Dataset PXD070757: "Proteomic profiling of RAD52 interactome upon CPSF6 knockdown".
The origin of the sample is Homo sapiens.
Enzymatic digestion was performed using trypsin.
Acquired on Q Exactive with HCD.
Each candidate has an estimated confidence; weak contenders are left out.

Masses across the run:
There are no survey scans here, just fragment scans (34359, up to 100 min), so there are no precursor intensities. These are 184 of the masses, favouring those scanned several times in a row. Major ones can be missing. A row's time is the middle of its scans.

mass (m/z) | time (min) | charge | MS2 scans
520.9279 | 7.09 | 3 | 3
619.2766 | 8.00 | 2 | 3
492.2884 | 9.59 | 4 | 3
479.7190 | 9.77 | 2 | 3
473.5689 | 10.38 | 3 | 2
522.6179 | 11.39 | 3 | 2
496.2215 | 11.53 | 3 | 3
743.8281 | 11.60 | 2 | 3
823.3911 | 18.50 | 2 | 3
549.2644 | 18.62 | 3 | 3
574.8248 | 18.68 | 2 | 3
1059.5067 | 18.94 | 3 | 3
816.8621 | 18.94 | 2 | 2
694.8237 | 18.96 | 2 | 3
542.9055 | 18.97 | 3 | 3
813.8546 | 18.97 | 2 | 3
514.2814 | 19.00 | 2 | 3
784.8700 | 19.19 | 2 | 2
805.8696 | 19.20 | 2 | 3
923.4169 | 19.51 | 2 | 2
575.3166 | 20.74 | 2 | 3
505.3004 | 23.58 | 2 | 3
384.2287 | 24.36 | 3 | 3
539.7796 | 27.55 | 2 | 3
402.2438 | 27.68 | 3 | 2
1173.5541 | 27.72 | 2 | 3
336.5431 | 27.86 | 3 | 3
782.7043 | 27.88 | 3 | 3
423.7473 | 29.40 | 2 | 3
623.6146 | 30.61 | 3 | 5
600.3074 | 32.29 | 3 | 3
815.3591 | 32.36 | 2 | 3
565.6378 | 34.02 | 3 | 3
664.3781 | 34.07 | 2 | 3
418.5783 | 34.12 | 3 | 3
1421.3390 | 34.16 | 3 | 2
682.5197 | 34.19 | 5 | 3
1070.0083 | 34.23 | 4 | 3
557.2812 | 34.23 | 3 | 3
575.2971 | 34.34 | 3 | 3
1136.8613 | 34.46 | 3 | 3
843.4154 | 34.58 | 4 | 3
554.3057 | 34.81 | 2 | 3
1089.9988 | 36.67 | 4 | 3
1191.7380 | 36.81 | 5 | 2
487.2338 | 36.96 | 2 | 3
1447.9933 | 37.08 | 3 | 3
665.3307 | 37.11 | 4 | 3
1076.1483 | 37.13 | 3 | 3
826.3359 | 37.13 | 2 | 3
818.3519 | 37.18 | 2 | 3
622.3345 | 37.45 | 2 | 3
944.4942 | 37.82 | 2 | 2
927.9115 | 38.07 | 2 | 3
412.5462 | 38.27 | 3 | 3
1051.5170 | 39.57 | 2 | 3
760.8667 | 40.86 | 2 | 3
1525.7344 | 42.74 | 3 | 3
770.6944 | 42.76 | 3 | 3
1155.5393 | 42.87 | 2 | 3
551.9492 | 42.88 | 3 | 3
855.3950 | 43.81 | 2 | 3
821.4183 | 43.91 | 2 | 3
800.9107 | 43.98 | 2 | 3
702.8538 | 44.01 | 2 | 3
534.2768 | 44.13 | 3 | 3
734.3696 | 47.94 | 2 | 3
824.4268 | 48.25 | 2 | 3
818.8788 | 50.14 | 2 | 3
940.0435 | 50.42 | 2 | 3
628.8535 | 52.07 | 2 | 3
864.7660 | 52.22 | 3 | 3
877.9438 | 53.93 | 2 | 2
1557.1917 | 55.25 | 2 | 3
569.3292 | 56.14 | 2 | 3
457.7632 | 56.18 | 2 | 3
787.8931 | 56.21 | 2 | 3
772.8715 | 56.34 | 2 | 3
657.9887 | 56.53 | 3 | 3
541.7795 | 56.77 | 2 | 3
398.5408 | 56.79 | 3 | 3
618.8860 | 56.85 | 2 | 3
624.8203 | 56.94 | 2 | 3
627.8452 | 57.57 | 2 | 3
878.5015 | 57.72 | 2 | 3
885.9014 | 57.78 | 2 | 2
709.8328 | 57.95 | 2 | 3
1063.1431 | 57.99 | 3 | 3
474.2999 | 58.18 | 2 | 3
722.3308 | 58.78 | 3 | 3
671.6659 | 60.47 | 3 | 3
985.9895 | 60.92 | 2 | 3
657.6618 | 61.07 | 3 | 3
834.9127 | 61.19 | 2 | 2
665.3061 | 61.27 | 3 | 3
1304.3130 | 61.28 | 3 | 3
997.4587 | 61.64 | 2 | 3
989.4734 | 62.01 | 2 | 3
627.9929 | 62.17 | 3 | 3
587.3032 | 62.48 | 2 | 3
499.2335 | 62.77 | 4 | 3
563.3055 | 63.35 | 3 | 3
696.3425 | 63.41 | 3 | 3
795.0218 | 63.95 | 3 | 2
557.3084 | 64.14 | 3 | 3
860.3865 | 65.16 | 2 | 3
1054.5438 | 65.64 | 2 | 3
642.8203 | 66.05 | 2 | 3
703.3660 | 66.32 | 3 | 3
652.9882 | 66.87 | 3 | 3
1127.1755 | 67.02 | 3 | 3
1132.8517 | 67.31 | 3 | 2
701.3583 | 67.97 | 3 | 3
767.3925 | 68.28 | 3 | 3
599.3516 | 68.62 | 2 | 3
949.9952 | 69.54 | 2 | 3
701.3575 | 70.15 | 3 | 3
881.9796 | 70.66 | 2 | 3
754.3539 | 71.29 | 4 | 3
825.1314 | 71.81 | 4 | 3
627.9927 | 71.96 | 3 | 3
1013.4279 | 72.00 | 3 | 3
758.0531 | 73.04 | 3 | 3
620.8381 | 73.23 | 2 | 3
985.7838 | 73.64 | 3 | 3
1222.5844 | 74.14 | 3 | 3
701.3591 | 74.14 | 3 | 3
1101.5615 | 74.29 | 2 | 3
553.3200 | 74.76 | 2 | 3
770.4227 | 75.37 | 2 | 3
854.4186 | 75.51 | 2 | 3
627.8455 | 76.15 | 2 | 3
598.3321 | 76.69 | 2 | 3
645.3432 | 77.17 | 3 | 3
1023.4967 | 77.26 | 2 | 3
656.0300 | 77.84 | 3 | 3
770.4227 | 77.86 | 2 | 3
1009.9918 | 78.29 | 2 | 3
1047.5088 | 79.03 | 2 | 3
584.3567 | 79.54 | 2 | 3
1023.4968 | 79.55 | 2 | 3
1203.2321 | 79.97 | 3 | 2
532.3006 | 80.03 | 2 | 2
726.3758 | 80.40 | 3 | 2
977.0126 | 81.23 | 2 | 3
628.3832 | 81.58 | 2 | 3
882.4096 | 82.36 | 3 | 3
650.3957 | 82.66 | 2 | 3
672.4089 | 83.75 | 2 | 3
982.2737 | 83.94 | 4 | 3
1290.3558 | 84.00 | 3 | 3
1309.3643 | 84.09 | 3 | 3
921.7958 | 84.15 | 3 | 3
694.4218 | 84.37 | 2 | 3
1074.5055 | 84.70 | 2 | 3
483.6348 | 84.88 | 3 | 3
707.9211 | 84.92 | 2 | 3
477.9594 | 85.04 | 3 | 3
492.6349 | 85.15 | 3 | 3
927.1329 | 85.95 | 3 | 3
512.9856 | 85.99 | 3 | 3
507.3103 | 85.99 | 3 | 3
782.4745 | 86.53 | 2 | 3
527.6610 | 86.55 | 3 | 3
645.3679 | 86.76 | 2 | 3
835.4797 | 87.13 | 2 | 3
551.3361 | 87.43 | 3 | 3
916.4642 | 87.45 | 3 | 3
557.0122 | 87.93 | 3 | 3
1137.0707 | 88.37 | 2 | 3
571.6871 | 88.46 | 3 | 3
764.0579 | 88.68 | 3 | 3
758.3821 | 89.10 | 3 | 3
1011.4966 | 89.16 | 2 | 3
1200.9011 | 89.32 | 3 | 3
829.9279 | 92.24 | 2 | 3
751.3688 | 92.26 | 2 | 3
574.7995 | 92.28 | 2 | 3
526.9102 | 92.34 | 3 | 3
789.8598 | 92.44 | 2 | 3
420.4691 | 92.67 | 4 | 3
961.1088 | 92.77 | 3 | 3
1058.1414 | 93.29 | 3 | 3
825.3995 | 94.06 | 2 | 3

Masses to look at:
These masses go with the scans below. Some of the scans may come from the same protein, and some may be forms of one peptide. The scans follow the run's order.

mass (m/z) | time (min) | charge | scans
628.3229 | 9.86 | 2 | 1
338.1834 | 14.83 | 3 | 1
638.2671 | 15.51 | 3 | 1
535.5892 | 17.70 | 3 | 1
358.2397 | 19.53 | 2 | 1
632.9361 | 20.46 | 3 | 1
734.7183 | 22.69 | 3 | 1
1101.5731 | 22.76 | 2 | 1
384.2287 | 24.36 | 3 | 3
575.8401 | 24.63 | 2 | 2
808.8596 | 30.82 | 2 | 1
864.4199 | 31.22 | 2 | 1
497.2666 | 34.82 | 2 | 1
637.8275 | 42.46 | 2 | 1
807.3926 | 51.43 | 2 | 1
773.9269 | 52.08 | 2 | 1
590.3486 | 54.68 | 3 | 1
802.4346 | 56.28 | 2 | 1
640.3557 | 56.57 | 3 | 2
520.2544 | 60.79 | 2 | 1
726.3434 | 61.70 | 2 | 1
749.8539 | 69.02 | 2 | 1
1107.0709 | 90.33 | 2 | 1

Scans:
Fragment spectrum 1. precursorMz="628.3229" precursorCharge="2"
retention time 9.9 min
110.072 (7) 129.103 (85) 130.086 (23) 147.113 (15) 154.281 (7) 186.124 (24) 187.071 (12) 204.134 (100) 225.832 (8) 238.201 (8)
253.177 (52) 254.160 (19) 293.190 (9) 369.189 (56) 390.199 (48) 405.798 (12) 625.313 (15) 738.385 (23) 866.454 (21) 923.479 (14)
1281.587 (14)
Fragment annotation:
y1 +K 147.113
y2 +G 204.134
y4 +GE 390.199
b2 +RP 254.160
b3 +D 369.189
b5 +QQ 625.313
b6 +L 738.385
b7 +Q 866.454
b8 +G 923.479
y1-18 129.103
y1-17 130.086
y2-18 186.124
internal GE 187.071
Sequence: RPDQQLQGEGK
Chance of being right: 99%

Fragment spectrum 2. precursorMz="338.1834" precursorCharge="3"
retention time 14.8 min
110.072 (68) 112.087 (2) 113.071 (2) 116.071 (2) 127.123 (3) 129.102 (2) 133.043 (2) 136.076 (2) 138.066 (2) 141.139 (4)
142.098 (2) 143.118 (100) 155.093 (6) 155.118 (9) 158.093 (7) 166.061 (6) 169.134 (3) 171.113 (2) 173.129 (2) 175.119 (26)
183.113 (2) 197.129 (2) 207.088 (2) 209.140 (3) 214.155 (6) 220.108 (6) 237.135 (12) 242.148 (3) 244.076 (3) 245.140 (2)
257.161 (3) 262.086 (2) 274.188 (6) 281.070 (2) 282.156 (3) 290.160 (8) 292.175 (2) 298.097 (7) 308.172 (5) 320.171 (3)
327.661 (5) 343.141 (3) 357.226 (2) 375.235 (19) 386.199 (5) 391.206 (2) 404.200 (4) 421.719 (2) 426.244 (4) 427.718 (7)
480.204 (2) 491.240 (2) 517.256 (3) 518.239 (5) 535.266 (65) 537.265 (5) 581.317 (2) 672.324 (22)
Fragment annotation:
y1 +R 175.119
y2 +V 274.188
y3 +T 375.235
y4 +C[Carbamidomethyl] 535.266
y5 +H 672.324
y6^2 +V 386.199
y7^2 +A 421.719
b1 +[Carbamidomethyl]-I 171.113
b2 +A 242.148
y1-17 158.093
y2-17 257.161
y3-18 357.226
y4-18 517.256
y4-17 518.239
y5-18^2 327.661
a1 143.118
a2 214.155
internal VH-28 209.140
internal VH 237.135
internal C[Carbamidomethyl]T-18 244.076
internal C[Carbamidomethyl]T 262.086
internal HC[Carbamidomethyl] 298.097
internal AVH 308.172
immonium H 110.072
immonium R-17 112.087
immonium C(cam) 133.043
Sequence: [Carbamidomethyl]-IAVHC[Carbamidomethyl]TVR
Chance of being right: 85%

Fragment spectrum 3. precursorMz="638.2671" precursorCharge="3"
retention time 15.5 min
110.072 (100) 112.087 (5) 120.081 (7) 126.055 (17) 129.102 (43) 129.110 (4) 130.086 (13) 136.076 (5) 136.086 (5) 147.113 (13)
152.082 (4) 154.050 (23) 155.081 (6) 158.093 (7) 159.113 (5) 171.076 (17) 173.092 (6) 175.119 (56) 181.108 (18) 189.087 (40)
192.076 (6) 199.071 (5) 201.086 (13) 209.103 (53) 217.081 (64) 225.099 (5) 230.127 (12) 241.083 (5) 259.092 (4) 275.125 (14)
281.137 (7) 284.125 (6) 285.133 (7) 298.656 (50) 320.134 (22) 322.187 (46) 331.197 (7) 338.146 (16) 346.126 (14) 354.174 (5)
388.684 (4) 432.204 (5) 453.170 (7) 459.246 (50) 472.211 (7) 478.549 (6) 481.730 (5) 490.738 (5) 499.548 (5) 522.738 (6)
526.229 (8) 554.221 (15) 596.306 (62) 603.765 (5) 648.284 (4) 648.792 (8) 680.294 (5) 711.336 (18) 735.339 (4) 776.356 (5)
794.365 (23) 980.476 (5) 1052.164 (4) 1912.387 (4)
Fragment annotation:
y1 +R 175.119
y2 +F 322.187
y3 +H 459.246
y3^2 230.127
y4 +H 596.306
y4^2 298.656
y5 +D 711.336
y8^2 +SVM[Oxidation] 522.738
y11^2 +AED 680.294
b2 +SE 217.081
b3 +E 346.126
b5 +AH 554.221
y1-17 158.093
y6-64 794.365
y8-64 980.476
y8-64^2 490.738
b2-18 199.071
a2 189.087
a5 526.229
internal EA-28 173.092
internal AH-28 181.108
internal EA 201.086
internal AH 209.103
internal EE-18 241.083
internal EE 259.092
internal HH 275.125
internal HF 285.133
internal EAH-18 320.134
internal EAH 338.146
internal HAED 453.170
immonium H 110.072
immonium R-17 112.087
immonium F 120.081
Sequence: SEEAHAEDSVM[Oxidation]DHHFR
Chance of being right: 99%

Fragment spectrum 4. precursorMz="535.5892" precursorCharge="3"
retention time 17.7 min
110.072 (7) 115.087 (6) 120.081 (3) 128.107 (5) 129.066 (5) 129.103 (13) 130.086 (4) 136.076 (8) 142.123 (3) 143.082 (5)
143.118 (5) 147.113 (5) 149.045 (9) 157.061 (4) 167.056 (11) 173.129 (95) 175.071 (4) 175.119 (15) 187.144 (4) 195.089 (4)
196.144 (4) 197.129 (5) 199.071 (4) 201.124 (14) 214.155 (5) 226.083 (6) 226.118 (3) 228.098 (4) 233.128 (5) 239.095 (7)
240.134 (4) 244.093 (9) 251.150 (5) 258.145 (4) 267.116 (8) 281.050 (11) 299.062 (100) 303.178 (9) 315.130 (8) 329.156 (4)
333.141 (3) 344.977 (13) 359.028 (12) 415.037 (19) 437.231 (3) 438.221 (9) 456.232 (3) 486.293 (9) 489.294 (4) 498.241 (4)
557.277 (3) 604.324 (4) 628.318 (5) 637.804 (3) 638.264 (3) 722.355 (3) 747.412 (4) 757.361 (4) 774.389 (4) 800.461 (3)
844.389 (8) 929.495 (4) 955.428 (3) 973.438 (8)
Fragment annotation:
y1 +R 175.119
b10 955.428
y9-18^2 437.231
Sequence: ASESNQPSPGSTLSSR
Chance of being right: 60%

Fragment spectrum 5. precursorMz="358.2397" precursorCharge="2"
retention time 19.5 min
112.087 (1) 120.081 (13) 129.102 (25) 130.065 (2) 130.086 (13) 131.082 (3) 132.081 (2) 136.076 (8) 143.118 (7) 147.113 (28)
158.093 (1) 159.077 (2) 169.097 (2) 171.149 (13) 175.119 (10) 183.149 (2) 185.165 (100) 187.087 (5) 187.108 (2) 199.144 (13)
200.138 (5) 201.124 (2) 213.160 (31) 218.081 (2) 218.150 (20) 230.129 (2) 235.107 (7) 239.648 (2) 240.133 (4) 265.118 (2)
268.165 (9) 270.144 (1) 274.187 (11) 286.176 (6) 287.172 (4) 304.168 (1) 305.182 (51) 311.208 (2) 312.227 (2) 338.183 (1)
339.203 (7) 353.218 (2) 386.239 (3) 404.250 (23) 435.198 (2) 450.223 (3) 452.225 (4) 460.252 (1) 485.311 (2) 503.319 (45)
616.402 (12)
Fragment annotation:
y1 +K 147.113
y2 +A 218.150
y3 +S 305.182
y4 +V 404.250
y5 +V 503.319
y6 +L 616.402
b2 +VL 213.160
b3 +V 312.227
y1-18 129.102
y1-17 130.086
y2-18 200.138
y2-17 201.124
y3-18 287.172
y4-18 386.239
y5-18 485.311
a2 185.165
internal SA-28 131.082
internal SA 159.077
internal VS-18 169.097
internal VV-28 171.149
internal VS 187.108
internal VV 199.144
internal VVS-18 268.165
internal VVS 286.176
Sequence: VLVVSAK
Chance of being right: 99%

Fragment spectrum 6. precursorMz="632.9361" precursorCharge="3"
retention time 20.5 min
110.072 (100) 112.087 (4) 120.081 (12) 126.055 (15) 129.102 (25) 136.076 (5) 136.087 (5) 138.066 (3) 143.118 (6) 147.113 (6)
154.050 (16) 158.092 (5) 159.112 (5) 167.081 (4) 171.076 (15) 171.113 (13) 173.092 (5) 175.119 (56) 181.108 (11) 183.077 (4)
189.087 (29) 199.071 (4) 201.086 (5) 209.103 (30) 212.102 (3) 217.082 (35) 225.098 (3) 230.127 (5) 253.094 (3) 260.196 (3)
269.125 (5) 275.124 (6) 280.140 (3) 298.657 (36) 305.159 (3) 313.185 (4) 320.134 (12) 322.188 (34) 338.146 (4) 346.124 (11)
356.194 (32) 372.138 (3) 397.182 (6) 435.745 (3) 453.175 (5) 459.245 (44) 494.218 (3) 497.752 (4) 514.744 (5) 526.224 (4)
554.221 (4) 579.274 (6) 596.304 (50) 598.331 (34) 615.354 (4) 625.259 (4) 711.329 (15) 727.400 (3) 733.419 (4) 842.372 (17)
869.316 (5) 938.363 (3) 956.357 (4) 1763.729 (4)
Compared with scan 3, the neutral mass is about 15.99 Da lighter. Recurring here: scan 3's b5, y1, y2, y3, y3^2, y4, y4^2 and y5. Shifted by that mass, divided by the ion's charge: scan 3's y8^2 to 514.744.
Fragment annotation:
y1 +R 175.119
y2 +F 322.188
y3 +H 459.245
y3^2 230.127
y4 +H 596.304
y4^2 298.657
y5 +D 711.329
y6 +M 842.372
y8^2 +SV 514.744
b2 +SE 217.082
b3 +E 346.124
b5 +AH 554.221
b6 +A 625.259
b9 +EDS 956.357
y1-17 158.092
y2-17 305.159
y4-17 579.274
b2-18 199.071
a2 189.087
a5 526.224
internal EA-28 173.092
internal AH-28 181.108
internal EA-18 183.077
internal EA 201.086
internal AH 209.103
internal DH-28 225.098
internal DH 253.094
internal HH 275.124
internal AHA 280.140
internal EAH-18 320.134
internal EAH 338.146
internal HAED 453.175
immonium H 110.072
immonium R-17 112.087
immonium F 120.081
Sequence: SEEAHAEDSVMDHHFR
Chance of being right: 99%

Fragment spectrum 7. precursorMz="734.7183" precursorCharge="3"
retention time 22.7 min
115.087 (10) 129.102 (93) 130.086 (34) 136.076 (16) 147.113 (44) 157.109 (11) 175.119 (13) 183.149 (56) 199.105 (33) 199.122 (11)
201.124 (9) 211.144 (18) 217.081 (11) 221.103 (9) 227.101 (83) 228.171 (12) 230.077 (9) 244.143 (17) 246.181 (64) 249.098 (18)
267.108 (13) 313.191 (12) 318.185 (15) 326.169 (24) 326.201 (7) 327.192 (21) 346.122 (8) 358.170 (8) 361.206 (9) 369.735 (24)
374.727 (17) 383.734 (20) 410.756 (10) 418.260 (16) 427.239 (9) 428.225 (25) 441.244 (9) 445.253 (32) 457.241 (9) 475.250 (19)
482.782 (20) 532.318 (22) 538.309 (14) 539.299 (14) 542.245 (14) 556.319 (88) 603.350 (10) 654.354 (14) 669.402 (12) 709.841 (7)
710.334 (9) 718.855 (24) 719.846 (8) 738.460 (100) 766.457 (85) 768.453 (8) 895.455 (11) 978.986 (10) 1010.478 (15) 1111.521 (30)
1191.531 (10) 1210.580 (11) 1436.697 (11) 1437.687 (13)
Fragment annotation:
y1 +K 147.113
y2 +V 246.181
y3 +D 361.206
y4 +N 475.250
y5 +K 603.350
y7 +EY 895.455
y8 +D 1010.478
y9 +T 1111.521
y10 +V 1210.580
y12 +PE 1436.697
y12^2 718.855
b2 +RS 244.143
b4 +PS 428.225
b5 +K 556.319
b6^2 +P 327.192
b7 +L 766.457
b7^2 383.734
b12^2 654.354
b17^2 978.986
y1-18 129.102
y1-17 130.086
y2-18 228.171
y4-18 457.241
y12-18^2 709.841
y12-17^2 710.334
b5-18 538.309
b5-17 539.299
b6-18^2 318.185
b7-18^2 374.727
a7 738.460
internal PL-28 183.149
internal VT 201.124
internal PL 211.144
internal TD 217.081
internal PE 227.101
internal ND 230.077
internal PEV 326.169
internal TDE 346.122
internal KND 358.170
internal PEVTD 542.245
immonium Y 136.076
Sequence: RSPSKPLPEVTDEYKNDVK
Chance of being right: 99%

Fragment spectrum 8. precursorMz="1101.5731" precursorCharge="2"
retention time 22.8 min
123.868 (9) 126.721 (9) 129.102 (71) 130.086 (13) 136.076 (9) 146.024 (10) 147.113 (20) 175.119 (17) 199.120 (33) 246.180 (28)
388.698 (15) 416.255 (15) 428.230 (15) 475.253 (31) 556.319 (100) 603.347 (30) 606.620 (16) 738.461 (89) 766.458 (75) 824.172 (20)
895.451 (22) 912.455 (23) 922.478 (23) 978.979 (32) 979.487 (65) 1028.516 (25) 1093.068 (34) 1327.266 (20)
The same neutral mass as scan 7, at another charge and at about the same time. The peaks in common include that scan's b5, b7, b17^2, y1, y2, y4, y5 and y7.
Fragment annotation:
y1 +K 147.113
y2 +V 246.180
y4 +ND 475.253
y5 +K 603.347
y7 +EY 895.451
b4 428.230
b5 +K 556.319
b7 +PL 766.458
b17^2 978.979
b18^2 +V 1028.516
y1-18 129.102
y1-17 130.086
y16-18^2 922.478
b16-18^2 912.455
a7 738.461
precursor-17^2 1093.068
immonium Y 136.076
b17^2 iso1 979.487
Sequence: RSPSKPLPEVTDEYKNDVK
Chance of being right: 90%

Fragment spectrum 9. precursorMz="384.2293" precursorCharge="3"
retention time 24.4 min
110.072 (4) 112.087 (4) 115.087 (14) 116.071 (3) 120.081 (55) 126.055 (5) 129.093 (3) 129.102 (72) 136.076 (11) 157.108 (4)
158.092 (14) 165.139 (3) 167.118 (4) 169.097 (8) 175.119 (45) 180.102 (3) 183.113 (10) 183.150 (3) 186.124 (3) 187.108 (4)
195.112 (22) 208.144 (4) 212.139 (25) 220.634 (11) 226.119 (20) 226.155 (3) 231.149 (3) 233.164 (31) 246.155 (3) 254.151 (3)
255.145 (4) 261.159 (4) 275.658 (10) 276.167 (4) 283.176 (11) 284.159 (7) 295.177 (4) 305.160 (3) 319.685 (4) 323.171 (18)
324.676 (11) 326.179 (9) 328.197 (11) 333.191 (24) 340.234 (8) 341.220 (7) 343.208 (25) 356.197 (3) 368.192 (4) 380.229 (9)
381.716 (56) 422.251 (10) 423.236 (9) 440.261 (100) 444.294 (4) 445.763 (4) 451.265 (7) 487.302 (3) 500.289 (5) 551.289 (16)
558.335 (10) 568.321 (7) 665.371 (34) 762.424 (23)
Fragment annotation:
y1 +R 175.119
y2 +A 246.155
y3 +P 343.208
y4 +P 440.261
y4^2 220.634
y5 +Q 568.321
y6 +P 665.371
y6^2 333.191
y7 +P 762.424
y7^2 381.716
y8^2 +K 445.763
b2 +LF 261.159
y1-18 157.108
y1-17 158.092
y3-17 326.179
y4-18 422.251
y4-17 423.236
y5-17 551.289
y6-17^2 324.676
b3-18^2 186.124
b5-18^2 283.176
a2 233.164
internal PP-28 167.118
internal PA 169.097
internal PP 195.112
internal PQ 226.119
internal KP 226.155
internal PPQ 323.171
internal KPPQ 451.265
immonium R-17 112.087
immonium F 120.081
Sequence: LFKPPQPPAR
Chance of being right: 99%

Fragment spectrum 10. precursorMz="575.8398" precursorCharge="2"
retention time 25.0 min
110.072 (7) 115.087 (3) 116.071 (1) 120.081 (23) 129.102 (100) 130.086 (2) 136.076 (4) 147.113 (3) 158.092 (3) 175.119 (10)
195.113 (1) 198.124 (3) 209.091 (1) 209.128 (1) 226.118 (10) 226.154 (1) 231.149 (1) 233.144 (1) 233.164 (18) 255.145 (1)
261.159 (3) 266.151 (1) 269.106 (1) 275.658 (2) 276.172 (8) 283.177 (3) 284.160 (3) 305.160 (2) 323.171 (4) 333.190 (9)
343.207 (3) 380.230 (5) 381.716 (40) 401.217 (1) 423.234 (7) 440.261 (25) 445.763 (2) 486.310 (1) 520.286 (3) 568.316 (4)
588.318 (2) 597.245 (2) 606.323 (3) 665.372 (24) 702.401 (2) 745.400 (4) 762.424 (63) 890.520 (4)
The same neutral mass as scan 9, at another charge. The peaks in common include that scan's y3, y4, y5, y6, y6^2, y7, y7^2 and y8^2.
Fragment annotation:
y1 +R 175.119
y3 +PA 343.207
y4 +P 440.261
y5 +Q 568.316
y6 +P 665.372
y6^2 333.190
y7 +P 762.424
y7^2 381.716
y8 +K 890.520
y8^2 445.763
b2 +LF 261.159
b4 +KP 486.310
y1-17 158.092
y4-17 423.234
y7-17 745.400
b5-18^2 283.177
a2 233.164
internal PP 195.113
internal PQ-28 198.124
internal PQ 226.118
internal KP 226.154
internal PPA 266.151
internal FK 276.172
internal PPQ 323.171
immonium F 120.081
Sequence: LFKPPQPPAR
Chance of being right: 99%

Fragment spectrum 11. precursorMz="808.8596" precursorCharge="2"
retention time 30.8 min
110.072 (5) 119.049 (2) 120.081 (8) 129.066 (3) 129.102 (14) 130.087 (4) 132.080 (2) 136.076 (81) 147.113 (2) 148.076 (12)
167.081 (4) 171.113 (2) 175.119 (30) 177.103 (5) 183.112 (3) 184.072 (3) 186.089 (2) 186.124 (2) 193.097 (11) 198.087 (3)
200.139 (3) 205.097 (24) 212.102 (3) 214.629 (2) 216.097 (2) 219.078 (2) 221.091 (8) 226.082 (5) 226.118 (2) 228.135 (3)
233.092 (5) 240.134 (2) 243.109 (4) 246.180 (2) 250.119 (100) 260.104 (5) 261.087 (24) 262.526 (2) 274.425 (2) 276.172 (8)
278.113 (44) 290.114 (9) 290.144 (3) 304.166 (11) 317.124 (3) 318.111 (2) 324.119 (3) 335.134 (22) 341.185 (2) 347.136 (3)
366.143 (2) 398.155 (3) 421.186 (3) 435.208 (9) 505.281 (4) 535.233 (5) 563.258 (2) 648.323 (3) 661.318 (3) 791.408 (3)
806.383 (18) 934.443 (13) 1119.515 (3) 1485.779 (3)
Fragment annotation: none made
Sequence: no reliable match

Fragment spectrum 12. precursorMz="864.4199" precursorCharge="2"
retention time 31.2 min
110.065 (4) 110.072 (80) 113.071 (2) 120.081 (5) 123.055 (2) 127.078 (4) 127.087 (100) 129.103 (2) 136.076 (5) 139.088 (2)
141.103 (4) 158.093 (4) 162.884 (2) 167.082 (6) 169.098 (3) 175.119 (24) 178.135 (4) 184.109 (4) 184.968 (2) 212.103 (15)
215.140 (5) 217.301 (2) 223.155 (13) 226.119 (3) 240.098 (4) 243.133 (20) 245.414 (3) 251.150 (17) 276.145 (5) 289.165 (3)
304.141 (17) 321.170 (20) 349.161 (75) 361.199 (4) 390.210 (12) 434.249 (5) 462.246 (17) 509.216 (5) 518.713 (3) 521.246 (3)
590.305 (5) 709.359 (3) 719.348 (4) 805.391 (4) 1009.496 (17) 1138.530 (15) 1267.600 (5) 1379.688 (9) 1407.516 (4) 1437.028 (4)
Fragment annotation:
y1 +R 175.119
y2 +N 289.165
y3 +T 390.210
y7 805.391
y9 +GF 1009.496
y10 +E 1138.530
y12 +LQ 1379.688
b2 +[Carbamidomethyl]-PG 212.103
b3 +H 349.161
b4 +L 462.246
b5 +Q 590.305
b6 +E 719.348
y1-17 158.093
a1 127.087
a2 184.109
a3 321.170
a4 434.249
internal HL-28 223.155
internal HL 251.150
immonium H 110.072
immonium F 120.081
Sequence: [Carbamidomethyl]-PGHLQEGFGC[Carbamidomethyl]VVTNR
Chance of being right: 70%

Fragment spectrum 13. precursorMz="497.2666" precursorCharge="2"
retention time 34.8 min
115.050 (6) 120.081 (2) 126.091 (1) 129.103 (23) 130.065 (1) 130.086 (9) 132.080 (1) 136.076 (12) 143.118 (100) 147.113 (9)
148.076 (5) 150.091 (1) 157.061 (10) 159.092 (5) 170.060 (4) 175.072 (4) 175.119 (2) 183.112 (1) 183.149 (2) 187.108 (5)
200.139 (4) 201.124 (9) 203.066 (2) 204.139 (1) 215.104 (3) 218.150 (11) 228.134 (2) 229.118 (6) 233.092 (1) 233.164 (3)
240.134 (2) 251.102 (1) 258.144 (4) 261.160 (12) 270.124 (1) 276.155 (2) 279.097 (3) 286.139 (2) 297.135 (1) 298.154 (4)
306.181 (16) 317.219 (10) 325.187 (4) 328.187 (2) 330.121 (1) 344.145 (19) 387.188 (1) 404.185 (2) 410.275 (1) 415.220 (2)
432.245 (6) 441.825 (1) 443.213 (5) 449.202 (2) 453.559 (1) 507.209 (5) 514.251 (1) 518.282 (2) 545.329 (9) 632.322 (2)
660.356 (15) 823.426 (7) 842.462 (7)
Fragment annotation: none made
Sequence: unidentified

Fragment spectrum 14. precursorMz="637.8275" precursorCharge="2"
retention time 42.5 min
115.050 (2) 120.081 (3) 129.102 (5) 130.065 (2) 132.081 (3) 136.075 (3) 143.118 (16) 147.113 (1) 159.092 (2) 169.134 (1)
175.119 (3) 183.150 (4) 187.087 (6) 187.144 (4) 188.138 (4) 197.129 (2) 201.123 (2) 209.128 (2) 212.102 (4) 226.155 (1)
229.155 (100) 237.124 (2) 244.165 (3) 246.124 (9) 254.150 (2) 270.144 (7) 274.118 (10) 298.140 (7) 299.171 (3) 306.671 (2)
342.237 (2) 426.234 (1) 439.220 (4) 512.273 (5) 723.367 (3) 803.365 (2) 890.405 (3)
Fragment annotation:
y1 +R 175.119
b3 +NLA 299.171
b8 890.405
immonium F 120.081
Sequence: NLAMFPDTIPR
Chance of being right: 45%
Close rivals: VPSSSRTVGC[Carbamidomethyl]PK (confidence 5%)
More than one sequence is compatible with the scan.

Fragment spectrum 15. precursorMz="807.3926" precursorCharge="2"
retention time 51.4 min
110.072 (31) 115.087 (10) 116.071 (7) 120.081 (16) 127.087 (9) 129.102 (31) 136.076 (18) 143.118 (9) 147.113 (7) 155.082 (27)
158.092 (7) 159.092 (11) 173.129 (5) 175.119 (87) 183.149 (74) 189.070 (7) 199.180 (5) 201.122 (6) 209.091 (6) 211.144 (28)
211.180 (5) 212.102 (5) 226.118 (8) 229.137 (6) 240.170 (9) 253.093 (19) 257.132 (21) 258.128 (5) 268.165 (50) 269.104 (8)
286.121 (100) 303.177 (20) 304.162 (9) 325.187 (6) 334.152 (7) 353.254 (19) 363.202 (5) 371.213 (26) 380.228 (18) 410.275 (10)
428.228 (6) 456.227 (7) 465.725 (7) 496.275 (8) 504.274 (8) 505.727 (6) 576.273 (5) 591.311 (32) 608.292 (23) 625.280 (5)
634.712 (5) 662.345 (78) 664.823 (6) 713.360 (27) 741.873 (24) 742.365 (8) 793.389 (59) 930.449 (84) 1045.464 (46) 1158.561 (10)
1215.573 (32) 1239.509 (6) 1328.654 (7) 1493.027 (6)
Fragment annotation:
y1 +R 175.119
y2 +E 304.162
y4 +SI 504.274
y5 +S 591.311
y6 +A 662.345
y7 +M 793.389
y8 +H 930.449
y8^2 465.725
y9 +D 1045.464
y10 +L 1158.561
y11 +G 1215.573
y11^2 608.292
y12 +L 1328.654
y12^2 664.823
y13^2 +P 713.360
y14^2 +G 741.873
b2 +MG 189.070
b3 +P 286.121
b5 +LG 456.227
y1-17 158.092
a3 258.128
internal GP-28 127.087
internal GP 155.082
internal SI-28 173.129
internal PL-28 183.149
internal SI 201.122
internal PL 211.144
internal DH 253.093
internal GPL 268.165
internal HM 269.104
internal GPLG 325.187
internal PLGLD 496.275
immonium H 110.072
Sequence: MGPLGLDHMASSIER
Chance of being right: 99%

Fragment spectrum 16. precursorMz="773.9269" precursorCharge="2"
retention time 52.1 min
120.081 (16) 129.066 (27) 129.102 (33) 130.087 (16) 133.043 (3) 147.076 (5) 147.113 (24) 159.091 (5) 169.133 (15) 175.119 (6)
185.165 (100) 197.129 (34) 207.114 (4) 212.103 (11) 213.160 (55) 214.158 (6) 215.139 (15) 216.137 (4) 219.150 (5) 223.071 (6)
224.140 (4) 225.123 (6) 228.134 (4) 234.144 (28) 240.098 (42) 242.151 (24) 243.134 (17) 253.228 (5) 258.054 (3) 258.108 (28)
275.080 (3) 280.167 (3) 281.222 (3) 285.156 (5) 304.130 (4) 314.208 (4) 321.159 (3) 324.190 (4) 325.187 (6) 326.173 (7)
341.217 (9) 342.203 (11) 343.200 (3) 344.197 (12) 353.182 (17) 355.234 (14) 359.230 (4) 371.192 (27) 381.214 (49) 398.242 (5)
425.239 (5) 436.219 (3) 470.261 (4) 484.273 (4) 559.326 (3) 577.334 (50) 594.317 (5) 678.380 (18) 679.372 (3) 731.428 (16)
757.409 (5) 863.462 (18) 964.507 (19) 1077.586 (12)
Fragment annotation:
y1 +K 147.113
y2 +S 234.144
y3 +F 381.214
y5 +PV 577.334
y6 +T 678.380
y8 +GQ 863.462
y9 +T 964.507
y10 +L 1077.586
b2 +VL 213.160
b3 +E 342.203
b4 +Q 470.261
y1-18 129.102
y1-17 130.087
y2-18 216.137
y5-18 559.326
b3-18 324.190
a2 185.165
a3 314.208
internal PV-28 169.133
internal PV 197.129
internal LT 215.139
internal LE-18 225.123
internal EQ-18 240.098
internal QL 242.151
internal LE 243.134
internal EQ 258.108
internal QLT-18 325.187
internal QLT 343.200
internal PVF 344.197
internal LEQ-18 353.182
internal LEQ 371.192
internal LEQL 484.273
immonium F 120.081
Sequence: VLEQLTGQTPVFSK
Chance of being right: 99%

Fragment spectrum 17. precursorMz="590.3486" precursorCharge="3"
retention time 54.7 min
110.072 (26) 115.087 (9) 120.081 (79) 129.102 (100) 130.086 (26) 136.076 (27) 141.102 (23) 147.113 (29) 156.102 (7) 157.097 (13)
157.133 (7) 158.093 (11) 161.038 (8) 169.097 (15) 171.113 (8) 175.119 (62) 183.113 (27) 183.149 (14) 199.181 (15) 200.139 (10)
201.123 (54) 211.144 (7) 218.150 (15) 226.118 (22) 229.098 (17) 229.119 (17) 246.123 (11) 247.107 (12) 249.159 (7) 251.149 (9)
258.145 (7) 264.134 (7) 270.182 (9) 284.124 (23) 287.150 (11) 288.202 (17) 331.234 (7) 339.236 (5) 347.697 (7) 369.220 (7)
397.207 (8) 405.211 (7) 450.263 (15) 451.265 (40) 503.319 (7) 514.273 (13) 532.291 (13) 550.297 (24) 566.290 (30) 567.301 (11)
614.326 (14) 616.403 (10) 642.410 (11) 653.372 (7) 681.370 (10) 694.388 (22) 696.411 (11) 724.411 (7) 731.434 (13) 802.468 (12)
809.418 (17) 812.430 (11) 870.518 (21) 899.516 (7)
Fragment annotation:
y1 +K 147.113
y2 +A 218.150
y3 +L 331.234
y5 +TA 503.319
y6 +L 616.403
y7 +D 731.434
y8 +A 802.468
y9 +P 899.516
y9^2 450.263
b2 +EV 229.119
b4 +FR 532.291
b7 +PLK 870.518
y1-18 129.102
y1-17 130.086
y2-18 200.139
b4-18 514.273
b6-18 724.411
a2 201.123
internal PAD 284.124
internal PADL 397.207
immonium F 120.081
Sequence: EVFRPLKPADLTALAK
Chance of being right: 99%

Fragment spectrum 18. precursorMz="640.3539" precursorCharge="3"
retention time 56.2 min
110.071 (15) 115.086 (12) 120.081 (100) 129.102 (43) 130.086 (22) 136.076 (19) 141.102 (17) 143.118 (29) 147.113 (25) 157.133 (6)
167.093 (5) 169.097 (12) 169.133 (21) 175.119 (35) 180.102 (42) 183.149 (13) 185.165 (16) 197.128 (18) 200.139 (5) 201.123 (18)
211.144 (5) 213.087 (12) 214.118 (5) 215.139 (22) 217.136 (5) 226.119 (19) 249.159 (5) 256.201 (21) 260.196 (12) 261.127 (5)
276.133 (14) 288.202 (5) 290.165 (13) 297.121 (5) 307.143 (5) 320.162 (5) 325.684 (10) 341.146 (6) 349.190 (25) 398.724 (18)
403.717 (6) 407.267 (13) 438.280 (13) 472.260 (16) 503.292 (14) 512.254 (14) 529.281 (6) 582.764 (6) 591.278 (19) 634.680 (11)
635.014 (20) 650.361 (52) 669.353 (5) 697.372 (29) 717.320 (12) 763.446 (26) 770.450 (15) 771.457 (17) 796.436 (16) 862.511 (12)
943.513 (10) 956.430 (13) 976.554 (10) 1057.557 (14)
Fragment annotation: none made
Sequence: unknown

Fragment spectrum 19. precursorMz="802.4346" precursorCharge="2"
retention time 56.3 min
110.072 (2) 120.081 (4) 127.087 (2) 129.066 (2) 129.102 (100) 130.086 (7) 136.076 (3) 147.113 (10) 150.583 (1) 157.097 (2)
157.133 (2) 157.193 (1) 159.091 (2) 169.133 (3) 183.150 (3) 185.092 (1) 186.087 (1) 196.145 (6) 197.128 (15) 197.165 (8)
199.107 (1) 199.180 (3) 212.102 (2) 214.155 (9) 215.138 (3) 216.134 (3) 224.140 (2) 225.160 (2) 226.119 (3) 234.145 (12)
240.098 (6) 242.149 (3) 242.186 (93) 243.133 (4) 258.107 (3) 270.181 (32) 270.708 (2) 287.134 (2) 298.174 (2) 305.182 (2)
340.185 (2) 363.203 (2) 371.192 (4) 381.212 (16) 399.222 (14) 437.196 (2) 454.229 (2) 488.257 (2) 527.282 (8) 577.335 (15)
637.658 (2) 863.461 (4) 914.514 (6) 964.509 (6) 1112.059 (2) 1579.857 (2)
Against scan 16, this peptide measures about 57.02 Da heavier. Shared peaks include scan 16's y1, y2, y3, y5, y8 and y9. Shifted by that mass: that scan's b2 to 270.181, b3 to 399.222, b4 to 527.282.
Fragment annotation:
y1 +K 147.113
y2 +S 234.145
y3 +F 381.212
y5 +PV 577.335
y8 +GQT 863.461
y9 +T 964.509
b1 +[Carbamidomethyl]-V 157.097
b2 +L 270.181
b3 +E 399.222
b4 +Q 527.282
y1-17 130.086
y2-18 216.134
y3-18 363.203
a1 129.102
a2 242.186
internal PV-28 169.133
internal GQ 186.087
internal PV 197.128
internal TP 199.107
internal QL-28 214.155
internal LT 215.138
internal EQ-18 240.098
internal QL 242.149
internal LE 243.133
internal EQ 258.107
internal TGQ 287.134
internal TPV 298.174
internal LEQ 371.192
immonium F 120.081
Sequence: [Carbamidomethyl]-VLEQLTGQTPVFSK
Chance of being right: 90%

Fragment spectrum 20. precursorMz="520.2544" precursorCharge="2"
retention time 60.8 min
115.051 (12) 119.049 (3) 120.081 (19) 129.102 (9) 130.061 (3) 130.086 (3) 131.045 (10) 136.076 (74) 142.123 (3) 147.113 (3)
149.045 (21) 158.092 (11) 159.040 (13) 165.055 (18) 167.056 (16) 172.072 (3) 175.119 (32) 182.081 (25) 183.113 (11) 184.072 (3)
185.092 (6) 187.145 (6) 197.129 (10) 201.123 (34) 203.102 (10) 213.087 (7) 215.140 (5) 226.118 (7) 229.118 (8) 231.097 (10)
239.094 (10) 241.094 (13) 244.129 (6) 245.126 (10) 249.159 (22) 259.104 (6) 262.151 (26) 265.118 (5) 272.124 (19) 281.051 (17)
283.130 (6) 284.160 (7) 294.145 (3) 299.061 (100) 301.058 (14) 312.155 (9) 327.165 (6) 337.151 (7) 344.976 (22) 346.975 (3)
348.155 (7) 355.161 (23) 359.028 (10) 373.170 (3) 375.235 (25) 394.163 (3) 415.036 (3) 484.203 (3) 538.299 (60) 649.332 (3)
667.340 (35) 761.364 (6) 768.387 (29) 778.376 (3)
Fragment annotation:
y1 +R 175.119
y2 +S 262.151
y3 +L 375.235
y4 +Y 538.299
y5 +E 667.340
y6 +T 768.387
b1 +[Carbamyl]-D 159.040
b2 +L 272.124
b3 +T 373.170
y1-17 158.092
y2-17 245.126
y5-18 649.332
b3-18 355.161
b4-18 484.203
a1 131.045
a2 244.129
internal LS-18 183.113
internal LT-28 187.145
internal LT-18 197.129
internal LS 201.123
internal TE-28 203.102
internal TE-18 213.087
internal LT 215.140
internal TE 231.097
internal TEY 394.163
immonium Y 136.076
Sequence: [Carbamyl]-DLTEYLSR
Chance of being right: 90%

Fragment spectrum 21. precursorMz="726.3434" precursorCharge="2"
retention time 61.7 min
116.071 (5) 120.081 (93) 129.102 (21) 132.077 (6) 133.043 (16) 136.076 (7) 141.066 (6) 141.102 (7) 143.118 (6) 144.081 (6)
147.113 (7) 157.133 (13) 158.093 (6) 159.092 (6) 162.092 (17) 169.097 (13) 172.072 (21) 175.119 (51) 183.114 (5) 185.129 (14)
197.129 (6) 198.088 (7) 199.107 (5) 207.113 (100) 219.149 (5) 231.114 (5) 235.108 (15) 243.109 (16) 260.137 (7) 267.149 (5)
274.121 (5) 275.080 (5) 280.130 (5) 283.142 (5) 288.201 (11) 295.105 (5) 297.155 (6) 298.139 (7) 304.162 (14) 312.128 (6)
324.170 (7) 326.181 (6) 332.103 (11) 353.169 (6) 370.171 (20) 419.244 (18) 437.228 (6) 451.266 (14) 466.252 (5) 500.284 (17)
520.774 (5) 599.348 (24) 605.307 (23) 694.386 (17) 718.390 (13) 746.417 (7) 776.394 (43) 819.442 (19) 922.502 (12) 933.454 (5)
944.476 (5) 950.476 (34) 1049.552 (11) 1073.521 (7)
Fragment annotation:
y1 +R 175.119
y2 +L 288.201
y3 +M 419.244
y5 +GE 605.307
y6 +I 718.390
y7 +T 819.442
y8 +M 950.476
y9 +V 1049.552
b4 243.109
y8-17 933.454
a3 158.093
internal GGG 172.072
internal GGC[Carbamidomethyl] 275.080
internal GGGC[Carbamidomethyl] 332.103
immonium C(cam) 133.043
Sequence: AGGGC[Carbamidomethyl]VMTIGEMLR
Chance of being right: 99%

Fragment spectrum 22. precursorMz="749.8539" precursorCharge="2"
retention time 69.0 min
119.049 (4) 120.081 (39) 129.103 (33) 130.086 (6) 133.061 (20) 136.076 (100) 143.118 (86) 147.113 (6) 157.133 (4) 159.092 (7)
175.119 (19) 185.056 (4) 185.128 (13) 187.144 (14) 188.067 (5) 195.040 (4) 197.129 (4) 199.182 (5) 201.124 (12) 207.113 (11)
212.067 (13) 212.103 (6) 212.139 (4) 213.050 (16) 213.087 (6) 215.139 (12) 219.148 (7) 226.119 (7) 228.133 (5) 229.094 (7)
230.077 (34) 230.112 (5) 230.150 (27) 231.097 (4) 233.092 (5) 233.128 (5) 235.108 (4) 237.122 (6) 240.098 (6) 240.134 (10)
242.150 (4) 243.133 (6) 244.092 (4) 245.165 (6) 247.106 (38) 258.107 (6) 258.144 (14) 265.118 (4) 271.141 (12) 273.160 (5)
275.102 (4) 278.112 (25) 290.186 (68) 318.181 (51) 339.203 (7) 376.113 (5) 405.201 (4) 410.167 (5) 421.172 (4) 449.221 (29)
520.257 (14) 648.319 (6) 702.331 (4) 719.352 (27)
Fragment annotation:
y1 +N 133.061
y2 +N 247.106
y3 +Y 410.167
b2 +[Carbamidomethyl]-LF 318.181
b3 +M 449.221
b4 +A 520.257
b5 +Q 648.319
b6 +A 719.352
y2-18 229.094
y2-17 230.077
b6-17 702.331
a1 143.118
a2 290.186
internal AL-28 157.133
internal AL 185.128
internal QE-28 230.112
internal QE-18 240.098
internal LQ 242.150
internal QE 258.107
internal AQA 271.141
internal YN 278.112
internal QEY 421.172
immonium F 120.081
immonium Y 136.076
Sequence: [Carbamidomethyl]-LFMAQALQEYNN
Chance of being right: 75%

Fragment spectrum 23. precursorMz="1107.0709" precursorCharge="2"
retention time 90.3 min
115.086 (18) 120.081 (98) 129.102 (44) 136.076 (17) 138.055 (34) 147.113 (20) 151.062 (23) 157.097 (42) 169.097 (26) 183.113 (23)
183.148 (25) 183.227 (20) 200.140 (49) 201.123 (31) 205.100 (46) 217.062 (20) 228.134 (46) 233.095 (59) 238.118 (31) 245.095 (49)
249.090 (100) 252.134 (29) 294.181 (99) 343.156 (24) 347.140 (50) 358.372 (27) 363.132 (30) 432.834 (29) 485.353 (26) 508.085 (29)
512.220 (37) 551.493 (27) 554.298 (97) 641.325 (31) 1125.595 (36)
Fragment annotation:
y1 +K 147.113
y2 +F 294.181
y4 +PY 554.298
y5 +S 641.325
b2 +TM 233.095
b3 +N 347.140
y1-18 129.102
a2 205.100
immonium F 120.081
immonium Y 136.076
Sequence: TMNLNPM[Oxidation]ILTNILSSPYFK
Chance of being right: 80%
Close rivals: TM[Oxidation]NLNPMILTNILSSPYFK (confidence 10%)
Positional isomers that this scan does not fully resolve.

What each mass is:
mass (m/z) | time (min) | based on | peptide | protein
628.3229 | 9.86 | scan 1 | RPDQQLQGEGK | SERBP1
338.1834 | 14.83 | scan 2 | [Carbamidomethyl]-IAVHC[Carbamidomethyl]TVR | RPL11
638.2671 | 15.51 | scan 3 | SEEAHAEDSVM[Oxidation]DHHFR | SERBP1
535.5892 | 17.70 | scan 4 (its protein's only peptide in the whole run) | ASESNQPSPGSTLSSR (uncertain) | NR6A1, if the peptide is right (rests on one peptide)
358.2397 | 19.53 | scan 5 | VLVVSAK | BOLA2
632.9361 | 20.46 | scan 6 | SEEAHAEDSVMDHHFR | SERBP1
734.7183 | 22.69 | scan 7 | RSPSKPLPEVTDEYKNDVK | SSB
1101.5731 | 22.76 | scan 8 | RSPSKPLPEVTDEYKNDVK | SSB
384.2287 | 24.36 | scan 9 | LFKPPQPPAR | EIF3H
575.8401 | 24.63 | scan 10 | LFKPPQPPAR | EIF3H
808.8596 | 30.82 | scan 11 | not assigned | -
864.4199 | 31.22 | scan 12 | [Carbamidomethyl]-PGHLQEGFGC[Carbamidomethyl]VVTNR (uncertain) | SERBP1, if the peptide is right
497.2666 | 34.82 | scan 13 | not assigned | -
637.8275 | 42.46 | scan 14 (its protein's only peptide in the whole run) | NLAMFPDTIPR (only a guess) | EPHA6, if the peptide is right (rests on one peptide)
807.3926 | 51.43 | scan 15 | MGPLGLDHMASSIER | HNRNPM
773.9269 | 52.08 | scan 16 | VLEQLTGQTPVFSK | RPL11
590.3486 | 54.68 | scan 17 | EVFRPLKPADLTALAK | MAP4K4
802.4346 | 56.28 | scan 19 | [Carbamidomethyl]-VLEQLTGQTPVFSK | RPL11
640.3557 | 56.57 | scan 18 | not assigned | -
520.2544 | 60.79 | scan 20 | [Carbamyl]-DLTEYLSR | HNRNPDL
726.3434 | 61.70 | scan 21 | AGGGC[Carbamidomethyl]VMTIGEMLR | PRPF38B
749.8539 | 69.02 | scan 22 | [Carbamidomethyl]-LFMAQALQEYNN (uncertain) | EIF3H, if the peptide is right
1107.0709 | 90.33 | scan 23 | TMNLNPM[Oxidation]ILTNILSSPYFK (site uncertain) | PRPF38B

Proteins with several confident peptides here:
- Scans 1, 3 and 6: 2 peptides of SERPINE1 mRNA-binding protein 1 (SERBP1, Q8NC51). These scans cover residues 112-122 and 330-345 of its 408 residues. Scan 12 may belong here too.
- Scans 2, 16 and 19: 2 peptides of Large ribosomal subunit protein uL5 (RPL11, P62913). These scans cover residues 39-52 and 68-75 of its 178 residues.
- Scans 21 and 23: 2 peptides of Pre-mRNA-splicing factor 38B (PRPF38B, Q5VTL8). These scans cover residues 55-73 and 192-205 of its 546 residues.